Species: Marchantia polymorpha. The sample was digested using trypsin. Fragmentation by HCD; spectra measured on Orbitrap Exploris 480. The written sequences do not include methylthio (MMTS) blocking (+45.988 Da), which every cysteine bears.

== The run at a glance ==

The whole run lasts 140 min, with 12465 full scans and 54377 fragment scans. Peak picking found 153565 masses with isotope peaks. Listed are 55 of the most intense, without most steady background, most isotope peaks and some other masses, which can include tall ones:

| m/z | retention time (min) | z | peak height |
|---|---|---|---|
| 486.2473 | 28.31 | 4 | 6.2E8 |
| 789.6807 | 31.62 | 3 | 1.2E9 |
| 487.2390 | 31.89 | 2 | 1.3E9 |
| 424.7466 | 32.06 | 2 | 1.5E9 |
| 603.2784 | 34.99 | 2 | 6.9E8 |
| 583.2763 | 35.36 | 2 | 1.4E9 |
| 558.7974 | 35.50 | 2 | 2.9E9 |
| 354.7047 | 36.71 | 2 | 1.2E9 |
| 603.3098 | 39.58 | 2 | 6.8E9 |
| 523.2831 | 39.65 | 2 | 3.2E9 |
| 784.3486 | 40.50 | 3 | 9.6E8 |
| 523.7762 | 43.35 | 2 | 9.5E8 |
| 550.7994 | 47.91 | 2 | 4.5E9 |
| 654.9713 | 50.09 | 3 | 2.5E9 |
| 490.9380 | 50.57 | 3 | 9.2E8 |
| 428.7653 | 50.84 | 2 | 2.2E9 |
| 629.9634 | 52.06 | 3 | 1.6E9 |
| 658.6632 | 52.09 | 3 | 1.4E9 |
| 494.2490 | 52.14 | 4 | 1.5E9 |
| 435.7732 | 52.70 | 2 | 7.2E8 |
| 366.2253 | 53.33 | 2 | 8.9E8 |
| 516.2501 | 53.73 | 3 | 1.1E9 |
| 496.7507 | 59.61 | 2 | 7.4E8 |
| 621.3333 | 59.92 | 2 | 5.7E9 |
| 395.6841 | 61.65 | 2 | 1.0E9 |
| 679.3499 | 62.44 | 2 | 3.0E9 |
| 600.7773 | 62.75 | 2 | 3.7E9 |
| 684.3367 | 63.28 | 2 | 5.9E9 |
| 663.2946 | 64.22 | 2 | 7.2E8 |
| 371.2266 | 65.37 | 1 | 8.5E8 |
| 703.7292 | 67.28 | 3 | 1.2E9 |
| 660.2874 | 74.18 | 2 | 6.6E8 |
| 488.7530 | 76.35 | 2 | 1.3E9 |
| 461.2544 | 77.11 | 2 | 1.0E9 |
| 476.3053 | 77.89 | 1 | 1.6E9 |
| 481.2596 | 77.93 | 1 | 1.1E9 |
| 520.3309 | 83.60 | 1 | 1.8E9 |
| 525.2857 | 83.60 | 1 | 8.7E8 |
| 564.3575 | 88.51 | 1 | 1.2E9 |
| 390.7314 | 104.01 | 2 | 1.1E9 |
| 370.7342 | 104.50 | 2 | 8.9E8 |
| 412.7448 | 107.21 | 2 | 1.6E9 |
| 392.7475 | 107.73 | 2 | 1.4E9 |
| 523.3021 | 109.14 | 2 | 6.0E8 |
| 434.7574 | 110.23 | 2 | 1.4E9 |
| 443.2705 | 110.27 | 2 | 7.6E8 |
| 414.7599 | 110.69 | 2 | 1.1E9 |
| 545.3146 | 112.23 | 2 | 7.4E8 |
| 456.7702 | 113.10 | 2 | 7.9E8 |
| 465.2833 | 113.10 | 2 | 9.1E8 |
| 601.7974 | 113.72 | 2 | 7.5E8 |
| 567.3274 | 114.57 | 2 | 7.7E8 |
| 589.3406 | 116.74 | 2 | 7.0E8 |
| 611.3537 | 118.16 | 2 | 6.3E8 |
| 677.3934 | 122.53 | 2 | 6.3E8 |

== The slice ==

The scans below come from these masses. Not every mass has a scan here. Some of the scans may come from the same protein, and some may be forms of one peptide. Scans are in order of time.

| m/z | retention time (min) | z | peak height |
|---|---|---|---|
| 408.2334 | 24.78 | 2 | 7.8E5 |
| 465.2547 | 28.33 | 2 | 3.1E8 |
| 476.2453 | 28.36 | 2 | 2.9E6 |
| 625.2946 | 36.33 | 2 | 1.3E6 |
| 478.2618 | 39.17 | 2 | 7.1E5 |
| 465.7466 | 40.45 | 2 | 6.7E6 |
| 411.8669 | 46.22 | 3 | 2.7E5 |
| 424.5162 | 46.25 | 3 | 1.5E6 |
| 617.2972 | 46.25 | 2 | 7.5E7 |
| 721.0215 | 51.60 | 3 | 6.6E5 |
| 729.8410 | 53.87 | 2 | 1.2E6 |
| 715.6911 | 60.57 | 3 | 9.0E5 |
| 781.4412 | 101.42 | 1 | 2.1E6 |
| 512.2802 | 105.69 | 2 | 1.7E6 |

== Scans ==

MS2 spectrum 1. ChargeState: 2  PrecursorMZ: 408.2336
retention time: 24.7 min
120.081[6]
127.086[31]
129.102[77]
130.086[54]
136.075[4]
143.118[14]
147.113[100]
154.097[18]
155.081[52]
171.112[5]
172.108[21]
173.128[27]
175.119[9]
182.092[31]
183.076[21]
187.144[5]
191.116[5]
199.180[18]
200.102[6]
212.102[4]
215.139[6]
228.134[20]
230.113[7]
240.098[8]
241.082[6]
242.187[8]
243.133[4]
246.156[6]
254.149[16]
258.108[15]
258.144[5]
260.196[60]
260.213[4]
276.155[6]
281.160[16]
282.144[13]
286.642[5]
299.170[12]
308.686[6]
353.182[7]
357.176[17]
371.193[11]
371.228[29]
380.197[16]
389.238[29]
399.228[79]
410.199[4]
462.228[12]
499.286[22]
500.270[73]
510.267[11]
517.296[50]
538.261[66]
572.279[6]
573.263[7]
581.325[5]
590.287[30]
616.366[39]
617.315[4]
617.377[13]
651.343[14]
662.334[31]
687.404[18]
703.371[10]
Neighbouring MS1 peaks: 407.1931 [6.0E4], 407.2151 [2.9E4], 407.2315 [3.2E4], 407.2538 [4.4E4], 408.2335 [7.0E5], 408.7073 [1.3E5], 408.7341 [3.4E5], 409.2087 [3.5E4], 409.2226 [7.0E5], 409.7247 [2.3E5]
Explained peaks:
147.11	y1
260.20	y2
389.24	y3
517.30	y4
616.37	y5
308.69	y5++
687.40	y6
200.10	b2
299.17	b3
129.10	y1-H2O
130.09	y1-NH3
242.19	y2-H2O
371.23	y3-H2O
499.29	y4-H2O
500.27	y4-NH3
182.09	b2-H2O
183.08	b2-NH3
281.16	b3-H2O
282.14	b3-NH3
410.20	b4-NH3
538.26	b5-H2O
651.34	b6-H2O
172.11	a2
399.23	prec-H2O++
143.12	int AV-CO
171.11	int AV
215.14	int EL-CO
228.13	int VQ
230.11	int QE-CO
240.10	int QE-H2O
243.13	int EL
258.11	int QE
353.18	int QEL-H2O
357.18	int VQE
371.19	int QEL
Call: QAVQELK
Confidence: 99%
Source protein: Uncharacterized protein (AXG93_399s1250, A0A176WL04)

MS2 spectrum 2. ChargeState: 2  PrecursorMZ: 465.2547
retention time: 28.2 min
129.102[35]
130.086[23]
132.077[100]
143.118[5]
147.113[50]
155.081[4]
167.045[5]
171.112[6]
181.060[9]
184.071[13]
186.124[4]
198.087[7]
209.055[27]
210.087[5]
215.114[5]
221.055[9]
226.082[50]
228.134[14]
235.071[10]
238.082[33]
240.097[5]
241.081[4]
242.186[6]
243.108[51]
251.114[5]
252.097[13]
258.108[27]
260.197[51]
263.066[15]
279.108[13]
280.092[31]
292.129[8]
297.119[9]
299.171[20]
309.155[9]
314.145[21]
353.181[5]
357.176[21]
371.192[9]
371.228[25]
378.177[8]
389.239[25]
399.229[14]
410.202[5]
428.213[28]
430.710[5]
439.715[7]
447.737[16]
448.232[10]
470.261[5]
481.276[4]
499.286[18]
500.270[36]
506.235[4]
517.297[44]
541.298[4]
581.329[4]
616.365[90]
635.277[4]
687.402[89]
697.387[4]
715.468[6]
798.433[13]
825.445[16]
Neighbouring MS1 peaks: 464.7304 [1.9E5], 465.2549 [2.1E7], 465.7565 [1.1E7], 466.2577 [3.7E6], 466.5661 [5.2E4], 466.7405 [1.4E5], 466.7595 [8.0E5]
Against scan 1, this peptide measures about 114.04 Da heavier. The peaks in common include scan 1's y1, y2, y3, y4, y5 and y6. Moved by the same mass: that scan's b2 to 314.15 (b3 here).
Explained peaks:
147.11	y1
260.20	y2
389.24	y3
517.30	y4
616.37	y5
687.40	y6
243.11	b2
314.15	b3
129.10	y1-H2O
130.09	y1-NH3
242.19	y2-H2O
371.23	y3-H2O
499.29	y4-H2O
500.27	y4-NH3
798.43	y7-NH3
399.23	y7-H2O++
226.08	b2-NH3
297.12	b3-NH3
215.11	a2
143.12	int AV-CO
171.11	int AV
228.13	int VQ
240.10	int QE-H2O
258.11	int QE
299.17	int QAV
353.18	int QEL-H2O
357.18	int VQE
371.19	int QEL
428.21	int AVQE
470.26	int VQEL
Call: NQAVQELK
Confidence: 99%
Source protein: Uncharacterized protein (AXG93_399s1250, A0A176WL04)

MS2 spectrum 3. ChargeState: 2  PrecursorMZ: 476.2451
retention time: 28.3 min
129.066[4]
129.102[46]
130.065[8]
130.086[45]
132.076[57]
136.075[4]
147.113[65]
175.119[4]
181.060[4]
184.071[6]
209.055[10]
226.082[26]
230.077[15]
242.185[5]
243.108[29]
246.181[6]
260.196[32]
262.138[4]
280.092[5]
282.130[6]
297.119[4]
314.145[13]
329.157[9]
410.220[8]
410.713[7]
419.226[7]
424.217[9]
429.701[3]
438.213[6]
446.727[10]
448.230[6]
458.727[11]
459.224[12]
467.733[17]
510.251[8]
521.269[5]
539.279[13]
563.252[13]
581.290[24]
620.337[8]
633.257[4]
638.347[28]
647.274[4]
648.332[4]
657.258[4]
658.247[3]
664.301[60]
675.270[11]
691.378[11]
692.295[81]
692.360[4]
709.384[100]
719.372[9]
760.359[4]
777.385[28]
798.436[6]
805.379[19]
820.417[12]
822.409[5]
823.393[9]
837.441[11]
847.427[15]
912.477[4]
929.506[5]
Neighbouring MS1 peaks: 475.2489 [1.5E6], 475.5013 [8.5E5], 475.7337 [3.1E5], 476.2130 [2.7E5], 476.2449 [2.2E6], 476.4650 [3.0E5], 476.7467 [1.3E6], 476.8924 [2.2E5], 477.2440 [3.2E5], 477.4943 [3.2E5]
Relative to scan 2, the neutral mass is about 21.98 Da heavier. Recurring here: scan 2's b2, b3, y1 and y2. Shifted by that mass: that scan's y4 to 539.28, y5 to 638.35, y6 to 709.38.
Explained peaks:
147.11	y1
260.20	y2
539.28	y4
638.35	y5
709.38	y6
837.44	y7
419.23	y7++
243.11	b2
314.15	b3
692.30	b6
805.38	b7
129.10	y1-H2O
130.09	y1-NH3
242.19	y2-H2O
521.27	y4-H2O
620.34	y5-H2O
691.38	y6-H2O
692.36	y6-NH3
820.42	y7-NH3
410.22	y7-H2O++
410.71	y7-NH3++
226.08	b2-NH3
297.12	b3-NH3
675.27	b6-NH3
664.30	a6
777.39	a7
467.73	prec-NH3++
280.09	int QE[Cation:Na]
Call: NQAVQELK plus a sodium ion in place of a proton (+21.982 Da), site not determined
Confidence: 90%
Source protein: Uncharacterized protein (AXG93_399s1250, A0A176WL04)

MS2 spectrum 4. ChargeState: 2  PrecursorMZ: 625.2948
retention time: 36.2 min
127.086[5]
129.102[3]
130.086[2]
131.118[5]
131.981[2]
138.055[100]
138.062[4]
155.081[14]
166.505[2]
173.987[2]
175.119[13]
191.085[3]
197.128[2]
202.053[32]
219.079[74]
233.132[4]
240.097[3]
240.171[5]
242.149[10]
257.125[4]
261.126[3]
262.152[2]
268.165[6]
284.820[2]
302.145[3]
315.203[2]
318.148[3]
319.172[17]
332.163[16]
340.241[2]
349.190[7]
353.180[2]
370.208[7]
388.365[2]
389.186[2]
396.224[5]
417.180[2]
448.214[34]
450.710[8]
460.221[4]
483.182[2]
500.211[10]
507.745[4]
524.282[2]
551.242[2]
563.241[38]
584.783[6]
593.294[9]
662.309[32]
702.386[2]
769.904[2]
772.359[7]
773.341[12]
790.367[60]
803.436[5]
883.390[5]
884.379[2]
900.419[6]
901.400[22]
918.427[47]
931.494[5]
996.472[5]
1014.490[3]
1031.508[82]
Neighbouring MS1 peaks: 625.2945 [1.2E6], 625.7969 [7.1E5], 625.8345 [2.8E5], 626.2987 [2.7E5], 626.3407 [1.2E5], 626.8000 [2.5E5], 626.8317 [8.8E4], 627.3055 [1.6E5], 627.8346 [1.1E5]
Explained peaks:
175.12	y1
262.15	y2
319.17	y3
448.21	y4
563.24	y5
662.31	y6
790.37	y7
918.43	y8
1031.51	y9
219.08	b2
332.16	b3
460.22	b4
302.15	y3-NH3
772.36	y7-H2O
773.34	y7-NH3
900.42	y8-H2O
901.40	y8-NH3
450.71	y8-H2O++
1014.49	y9-NH3
507.75	y9-NH3++
155.08	b2-CH4SO
268.17	b3-CH4SO
396.22	b4-CH4SO
524.28	b5-CH4SO
191.09	a2
593.29	prec-CH4SO++
233.13	int M[Oxidation]L-CO
242.15	int LQ
257.13	int QQ
261.13	int M[Oxidation]L
370.21	int LQQ
389.19	int M[Oxidation]LQ
Call: AM[Oxidation]LQQVDEGSR
Confidence: 99%
Source protein: Uncharacterized protein (AXG93_399s1250, A0A176WL04)

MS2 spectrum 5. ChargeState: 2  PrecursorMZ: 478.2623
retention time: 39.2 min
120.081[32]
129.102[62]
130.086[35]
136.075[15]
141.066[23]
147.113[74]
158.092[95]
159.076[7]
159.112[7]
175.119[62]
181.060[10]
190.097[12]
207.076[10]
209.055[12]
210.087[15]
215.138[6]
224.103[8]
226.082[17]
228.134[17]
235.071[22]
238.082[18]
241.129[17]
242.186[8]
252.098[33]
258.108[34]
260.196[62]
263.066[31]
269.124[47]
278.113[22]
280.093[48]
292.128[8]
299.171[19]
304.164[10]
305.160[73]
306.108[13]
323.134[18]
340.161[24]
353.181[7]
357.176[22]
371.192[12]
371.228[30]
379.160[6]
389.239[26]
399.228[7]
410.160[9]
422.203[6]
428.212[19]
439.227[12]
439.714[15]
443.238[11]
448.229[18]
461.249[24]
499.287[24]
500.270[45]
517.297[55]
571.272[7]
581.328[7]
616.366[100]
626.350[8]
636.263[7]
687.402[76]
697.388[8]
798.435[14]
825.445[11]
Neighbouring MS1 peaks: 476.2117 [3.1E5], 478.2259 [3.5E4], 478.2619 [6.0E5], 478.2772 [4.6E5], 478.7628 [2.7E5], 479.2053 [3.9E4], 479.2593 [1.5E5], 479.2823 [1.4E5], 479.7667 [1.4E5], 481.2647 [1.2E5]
Relative to scan 2, this peptide measures about 26.02 Da heavier. Recurring here: scan 2's y1, y2, y3, y4, y5 and y6. Moved by the same mass: scan 2's b2 to 269.12, b3 to 340.16.
Explained peaks:
147.11	y1
260.20	y2
389.24	y3
517.30	y4
616.37	y5
687.40	y6
141.07	b1
269.12	b2
340.16	b3
439.23	b4
129.10	y1-H2O
130.09	y1-NH3
242.19	y2-H2O
371.23	y3-H2O
499.29	y4-H2O
500.27	y4-NH3
798.44	y7-NH3
399.23	y7-H2O++
252.10	b2-NH3
323.13	b3-NH3
422.20	b4-NH3
241.13	a2
228.13	int VQ
258.11	int QE
299.17	int QAV
353.18	int QEL-H2O
357.18	int VQE
371.19	int QEL
428.21	int AVQE
Call: [Delta:H(2)C(2)]-NQAVQELK
Confidence: 85%
Source protein: Uncharacterized protein (AXG93_399s1250, A0A176WL04)

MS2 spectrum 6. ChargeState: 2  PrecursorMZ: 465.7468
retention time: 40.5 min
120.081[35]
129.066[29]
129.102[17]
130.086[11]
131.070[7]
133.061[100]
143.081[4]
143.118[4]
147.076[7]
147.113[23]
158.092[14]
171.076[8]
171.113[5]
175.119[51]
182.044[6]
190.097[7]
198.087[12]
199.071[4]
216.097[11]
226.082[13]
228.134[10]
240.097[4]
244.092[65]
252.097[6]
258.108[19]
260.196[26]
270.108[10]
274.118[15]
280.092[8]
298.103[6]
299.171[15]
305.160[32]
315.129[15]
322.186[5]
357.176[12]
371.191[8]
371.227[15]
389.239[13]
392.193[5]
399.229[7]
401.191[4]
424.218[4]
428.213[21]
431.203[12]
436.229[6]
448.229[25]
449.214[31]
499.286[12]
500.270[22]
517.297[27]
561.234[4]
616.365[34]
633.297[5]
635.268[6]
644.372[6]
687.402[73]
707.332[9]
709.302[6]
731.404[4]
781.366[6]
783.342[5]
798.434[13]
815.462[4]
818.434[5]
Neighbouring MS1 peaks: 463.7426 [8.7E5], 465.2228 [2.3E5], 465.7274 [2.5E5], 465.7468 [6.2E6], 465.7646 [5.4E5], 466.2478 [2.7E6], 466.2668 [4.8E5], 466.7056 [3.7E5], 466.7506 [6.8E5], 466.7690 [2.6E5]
Against scan 2, the neutral mass is about 0.98 Da heavier. Recurring here: that scan's y1, y2, y3, y4, y5 and y6. Moved by the same mass: scan 2's b2 to 244.09, b3 to 315.13.
Explained peaks:
147.11	y1
260.20	y2
389.24	y3
517.30	y4
616.37	y5
687.40	y6
815.46	y7
244.09	b2
315.13	b3
129.10	y1-H2O
130.09	y1-NH3
371.23	y3-H2O
499.29	y4-H2O
500.27	y4-NH3
798.43	y7-NH3
399.23	y7-H2O++
226.08	b2-H2O
298.10	b3-NH3
216.10	a2
299.17	int QAV
357.18	int VQE
371.19	int QEL
428.21	int AVQE
Call: N[Deamidated]QAVQELK
Confidence: 95%
Source protein: Uncharacterized protein (AXG93_399s1250, A0A176WL04)

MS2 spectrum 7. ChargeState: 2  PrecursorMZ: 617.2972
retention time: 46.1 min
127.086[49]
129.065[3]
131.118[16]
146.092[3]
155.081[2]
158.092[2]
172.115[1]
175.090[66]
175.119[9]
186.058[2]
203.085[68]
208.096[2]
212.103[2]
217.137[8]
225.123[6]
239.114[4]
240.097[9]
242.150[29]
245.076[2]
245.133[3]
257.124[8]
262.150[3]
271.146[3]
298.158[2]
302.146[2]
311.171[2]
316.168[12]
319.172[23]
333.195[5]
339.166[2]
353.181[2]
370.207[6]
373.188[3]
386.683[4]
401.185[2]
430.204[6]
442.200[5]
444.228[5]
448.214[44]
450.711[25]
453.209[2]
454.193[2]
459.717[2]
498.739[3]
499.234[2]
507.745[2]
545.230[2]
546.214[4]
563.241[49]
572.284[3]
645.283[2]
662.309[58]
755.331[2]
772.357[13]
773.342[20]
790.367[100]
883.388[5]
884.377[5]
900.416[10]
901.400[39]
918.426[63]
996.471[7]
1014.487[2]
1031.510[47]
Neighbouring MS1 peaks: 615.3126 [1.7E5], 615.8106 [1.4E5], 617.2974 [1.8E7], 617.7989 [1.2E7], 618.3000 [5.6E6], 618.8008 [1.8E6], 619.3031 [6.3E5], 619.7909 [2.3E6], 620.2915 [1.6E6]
Compared with scan 4, the neutral mass is about 16.00 Da lighter. Shared peaks include scan 4's y2, y3, y4, y5, y6, y7, y8 and y9. Moved by the same mass: that scan's b2 to 203.09, b3 to 316.17, b4 to 444.23.
Explained peaks:
175.12	y1
262.15	y2
319.17	y3
448.21	y4
563.24	y5
662.31	y6
790.37	y7
918.43	y8
459.72	y8++
1031.51	y9
203.09	b2
316.17	b3
444.23	b4
572.28	b5
158.09	y1-NH3
302.15	y3-NH3
430.20	y4-H2O
545.23	y5-H2O
546.21	y5-NH3
645.28	y6-NH3
772.36	y7-H2O
773.34	y7-NH3
386.68	y7-H2O++
900.42	y8-H2O
901.40	y8-NH3
450.71	y8-H2O++
1014.49	y9-NH3
507.75	y9-NH3++
298.16	b3-H2O
175.09	a2
217.14	int ML-CO
242.15	int LQ
245.08	int DE
245.13	int ML
257.12	int QQ
370.21	int LQQ
373.19	int MLQ
Call: AMLQQVDEGSR
Confidence: 99%
Source protein: Uncharacterized protein (AXG93_399s1250, A0A176WL04)

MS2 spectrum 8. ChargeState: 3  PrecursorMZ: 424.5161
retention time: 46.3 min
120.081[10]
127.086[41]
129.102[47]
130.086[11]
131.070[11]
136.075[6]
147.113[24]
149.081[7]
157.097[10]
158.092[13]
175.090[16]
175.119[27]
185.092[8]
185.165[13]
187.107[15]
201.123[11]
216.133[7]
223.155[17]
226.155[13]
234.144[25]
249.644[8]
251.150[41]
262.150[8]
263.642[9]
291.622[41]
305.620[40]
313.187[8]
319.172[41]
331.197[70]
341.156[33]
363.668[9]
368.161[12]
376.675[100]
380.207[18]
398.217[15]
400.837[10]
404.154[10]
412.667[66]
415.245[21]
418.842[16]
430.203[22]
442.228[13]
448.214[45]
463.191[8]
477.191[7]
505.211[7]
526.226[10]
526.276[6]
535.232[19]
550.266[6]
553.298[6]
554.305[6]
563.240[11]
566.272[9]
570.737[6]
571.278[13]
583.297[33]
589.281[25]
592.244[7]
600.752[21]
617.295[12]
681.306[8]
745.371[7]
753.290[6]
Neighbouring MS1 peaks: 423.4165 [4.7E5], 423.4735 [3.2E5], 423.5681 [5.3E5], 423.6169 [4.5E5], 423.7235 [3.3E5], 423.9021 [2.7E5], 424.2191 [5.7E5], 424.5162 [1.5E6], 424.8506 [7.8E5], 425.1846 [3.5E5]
Compared with scan 7, the neutral mass is about 37.95 Da heavier. The peaks in common include scan 7's y1, y2, y3 and y4.
Explained peaks:
175.12	y1
262.15	y2
319.17	y3
448.21	y4
535.23	y9++
600.75	y10++
400.84	y10+++
158.09	y1-NH3
430.20	y4-H2O
526.23	y9-H2O++
592.24	y10-NH3++
175.09	a2
418.84	prec-NH3+++
Call: AMLQQVDEGSR plus a calcium ion in place of two protons (+37.947 Da), site not determined
Confidence: 90%
Source protein: Uncharacterized protein (AXG93_399s1250, A0A176WL04)

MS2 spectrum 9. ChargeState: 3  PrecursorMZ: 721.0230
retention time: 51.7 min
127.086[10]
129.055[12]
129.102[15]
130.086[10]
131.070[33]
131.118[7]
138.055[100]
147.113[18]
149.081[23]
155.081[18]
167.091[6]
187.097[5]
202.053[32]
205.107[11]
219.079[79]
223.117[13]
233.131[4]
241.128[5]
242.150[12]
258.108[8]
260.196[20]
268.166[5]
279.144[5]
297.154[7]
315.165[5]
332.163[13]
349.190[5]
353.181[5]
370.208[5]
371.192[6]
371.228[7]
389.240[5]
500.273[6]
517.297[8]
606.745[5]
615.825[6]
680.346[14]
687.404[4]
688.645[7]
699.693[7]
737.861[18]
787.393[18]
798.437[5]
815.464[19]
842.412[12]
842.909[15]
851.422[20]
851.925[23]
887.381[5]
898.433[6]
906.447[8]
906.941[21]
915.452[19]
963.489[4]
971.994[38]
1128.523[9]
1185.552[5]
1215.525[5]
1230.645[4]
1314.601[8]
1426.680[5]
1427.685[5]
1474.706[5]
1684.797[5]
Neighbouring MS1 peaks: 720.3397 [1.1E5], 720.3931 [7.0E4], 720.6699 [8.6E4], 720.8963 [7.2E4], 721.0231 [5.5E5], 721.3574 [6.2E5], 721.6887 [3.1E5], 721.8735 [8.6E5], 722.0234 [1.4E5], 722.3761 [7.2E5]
Compared with scan 4, this peptide measures about 911.47 Da heavier. Recurring here: that scan's b2 and b3. Shifted by that mass: that scan's y3 to 1230.65 (y11 here), y5 to 1474.71 (y13 here).
Explained peaks:
147.11	y1
260.20	y2
389.24	y3
517.30	y4
687.40	y6
815.46	y7
1230.65	y11
615.83	y11++
680.35	y12++
1474.71	y13
737.86	y13++
787.39	y14++
851.42	y15++
915.45	y16++
971.99	y17++
219.08	b2
332.16	b3
129.10	y1-H2O
130.09	y1-NH3
371.23	y3-H2O
500.27	y4-NH3
798.44	y7-NH3
842.41	y15-H2O++
842.91	y15-NH3++
906.45	y16-H2O++
906.94	y16-NH3++
963.49	y17-NH3++
155.08	b2-CH4SO
268.17	b3-CH4SO
699.69	prec-CH4SO+++
242.15	int LQ
258.11	int QE
353.18	int QEL-H2O
370.21	int LQQ
371.19	int QEL
851.93	y15++ isotope
Call: AM[Oxidation]LQQVDEGSRN[Deamidated]QAVQELK
Confidence: 95%
Source protein: Uncharacterized protein (AXG93_399s1250, A0A176WL04)

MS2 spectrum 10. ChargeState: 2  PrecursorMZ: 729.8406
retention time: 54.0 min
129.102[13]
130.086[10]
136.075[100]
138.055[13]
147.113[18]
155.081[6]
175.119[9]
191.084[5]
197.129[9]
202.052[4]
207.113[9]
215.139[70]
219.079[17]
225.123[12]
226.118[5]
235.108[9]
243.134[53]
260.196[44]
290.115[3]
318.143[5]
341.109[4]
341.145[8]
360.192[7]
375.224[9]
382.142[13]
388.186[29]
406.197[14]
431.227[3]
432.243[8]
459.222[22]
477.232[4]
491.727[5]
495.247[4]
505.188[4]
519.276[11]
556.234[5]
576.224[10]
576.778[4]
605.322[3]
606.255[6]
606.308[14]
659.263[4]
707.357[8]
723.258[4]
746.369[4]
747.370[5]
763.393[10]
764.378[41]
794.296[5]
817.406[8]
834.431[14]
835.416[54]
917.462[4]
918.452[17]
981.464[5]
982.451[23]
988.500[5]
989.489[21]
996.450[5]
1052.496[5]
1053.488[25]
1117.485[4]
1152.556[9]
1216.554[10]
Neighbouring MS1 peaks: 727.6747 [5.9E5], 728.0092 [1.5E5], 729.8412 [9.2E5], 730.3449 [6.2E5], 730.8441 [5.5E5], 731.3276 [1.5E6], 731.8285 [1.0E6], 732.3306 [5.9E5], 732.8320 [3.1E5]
Explained peaks:
147.11	y1
260.20	y2
375.22	y3
432.24	y4
519.28	y5
606.31	y6
707.36	y7
764.38	y8
835.42	y9
982.45	y10
491.73	y10++
1053.49	y11
1216.55	y12
243.13	b2
406.20	b3
477.23	b4
129.10	y1-H2O
130.09	y1-NH3
746.37	y8-H2O
817.41	y9-H2O
918.45	y10-CH4SO
989.49	y11-CH4SO
1152.56	y12-CH4SO
225.12	b2-H2O
388.19	b3-H2O
459.22	b4-H2O
606.26	b5-H2O
215.14	a2
191.08	int AM[Oxidation]-CO
207.11	int YA-CO
219.08	int AM[Oxidation]
235.11	int YA
290.12	int AM[Oxidation]A
382.14	int YAM[Oxidation]
136.08	imm. Y
Call: ELYAM[Oxidation]AGTSSGN[Deamidated]LK
Confidence: 99%
Source protein: Uncharacterized protein (AXG93_399s1250, A0A176WL04)

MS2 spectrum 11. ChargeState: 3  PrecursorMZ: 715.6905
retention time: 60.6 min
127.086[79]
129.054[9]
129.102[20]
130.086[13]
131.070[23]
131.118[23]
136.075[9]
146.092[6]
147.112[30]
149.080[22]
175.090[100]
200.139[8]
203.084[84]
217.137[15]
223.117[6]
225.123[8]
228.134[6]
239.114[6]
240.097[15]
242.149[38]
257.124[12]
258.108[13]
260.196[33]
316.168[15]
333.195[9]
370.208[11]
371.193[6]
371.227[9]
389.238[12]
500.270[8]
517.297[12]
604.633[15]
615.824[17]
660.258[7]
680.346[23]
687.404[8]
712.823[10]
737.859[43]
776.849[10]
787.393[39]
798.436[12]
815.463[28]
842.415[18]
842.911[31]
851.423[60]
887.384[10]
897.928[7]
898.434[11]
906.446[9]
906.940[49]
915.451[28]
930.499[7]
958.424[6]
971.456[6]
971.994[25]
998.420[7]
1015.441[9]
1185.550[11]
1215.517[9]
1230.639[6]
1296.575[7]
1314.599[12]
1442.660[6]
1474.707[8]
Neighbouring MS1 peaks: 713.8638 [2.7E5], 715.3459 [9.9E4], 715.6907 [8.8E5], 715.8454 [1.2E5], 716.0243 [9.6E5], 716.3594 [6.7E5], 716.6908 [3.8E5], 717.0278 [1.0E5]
Compared with scan 9, this peptide measures about 16.00 Da lighter. The peaks in common include scan 9's y11++, y12++, y13, y13++, y14++, y15++, y16++ and y17++. Shifted by that mass: that scan's b2 to 203.08, b3 to 316.17.
Explained peaks:
147.11	y1
260.20	y2
389.24	y3
517.30	y4
687.40	y6
815.46	y7
1230.64	y11
615.82	y11++
680.35	y12++
1474.71	y13
737.86	y13++
787.39	y14++
851.42	y15++
915.45	y16++
971.99	y17++
203.08	b2
316.17	b3
129.10	y1-H2O
130.09	y1-NH3
371.23	y3-H2O
500.27	y4-NH3
798.44	y7-NH3
842.42	y15-H2O++
842.91	y15-NH3++
906.45	y16-H2O++
906.94	y16-NH3++
175.09	a2
200.14	int QV-CO
228.13	int QV
240.10	int QE-H2O
242.15	int LQ
257.12	int QQ
258.11	int QE
370.21	int LQQ
371.19	int QEL
Call: AMLQQVDEGSRN[Deamidated]QAVQELK
Confidence: 95%
Source protein: Uncharacterized protein (AXG93_399s1250, A0A176WL04)

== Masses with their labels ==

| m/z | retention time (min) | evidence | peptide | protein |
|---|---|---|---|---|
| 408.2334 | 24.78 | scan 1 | QAVQELK | Uncharacterized protein (A0A176WL04) |
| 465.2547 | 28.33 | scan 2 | NQAVQELK | Uncharacterized protein (A0A176WL04) |
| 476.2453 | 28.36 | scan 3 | NQAVQELK with a sodium ion in place of a proton (+21.982 Da) (unlocalised) | Uncharacterized protein (A0A176WL04) |
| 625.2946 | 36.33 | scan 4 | AM[Oxidation]LQQVDEGSR | Uncharacterized protein (A0A176WL04) |
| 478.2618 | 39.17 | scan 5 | [Delta:H(2)C(2)]-NQAVQELK | Uncharacterized protein (A0A176WL04) |
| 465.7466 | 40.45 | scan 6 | N[Deamidated]QAVQELK | Uncharacterized protein (A0A176WL04) |
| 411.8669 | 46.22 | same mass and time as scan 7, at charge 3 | AMLQQVDEGSR | Uncharacterized protein (A0A176WL04) |
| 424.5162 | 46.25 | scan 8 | AMLQQVDEGSR + a calcium ion in place of two protons (+37.947 Da) (site open) | Uncharacterized protein (A0A176WL04) |
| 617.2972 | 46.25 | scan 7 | AMLQQVDEGSR | Uncharacterized protein (A0A176WL04) |
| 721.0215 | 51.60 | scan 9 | AM[Oxidation]LQQVDEGSRN[Deamidated]QAVQELK | Uncharacterized protein (A0A176WL04) |
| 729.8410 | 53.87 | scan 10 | ELYAM[Oxidation]AGTSSGN[Deamidated]LK | Uncharacterized protein (A0A176WL04) |
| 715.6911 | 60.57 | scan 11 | AMLQQVDEGSRN[Deamidated]QAVQELK | Uncharacterized protein (A0A176WL04) |
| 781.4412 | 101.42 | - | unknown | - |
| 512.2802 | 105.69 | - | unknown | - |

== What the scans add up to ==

- Scans 1, 2, 3, 4, 5, 6, 7, 8, 9, 10 and 11: 5 peptides of Uncharacterized protein (AXG93_399s1250, A0A176WL04). These scans cover residues 2197-2210 and 2218-2236 of its 2243 residues.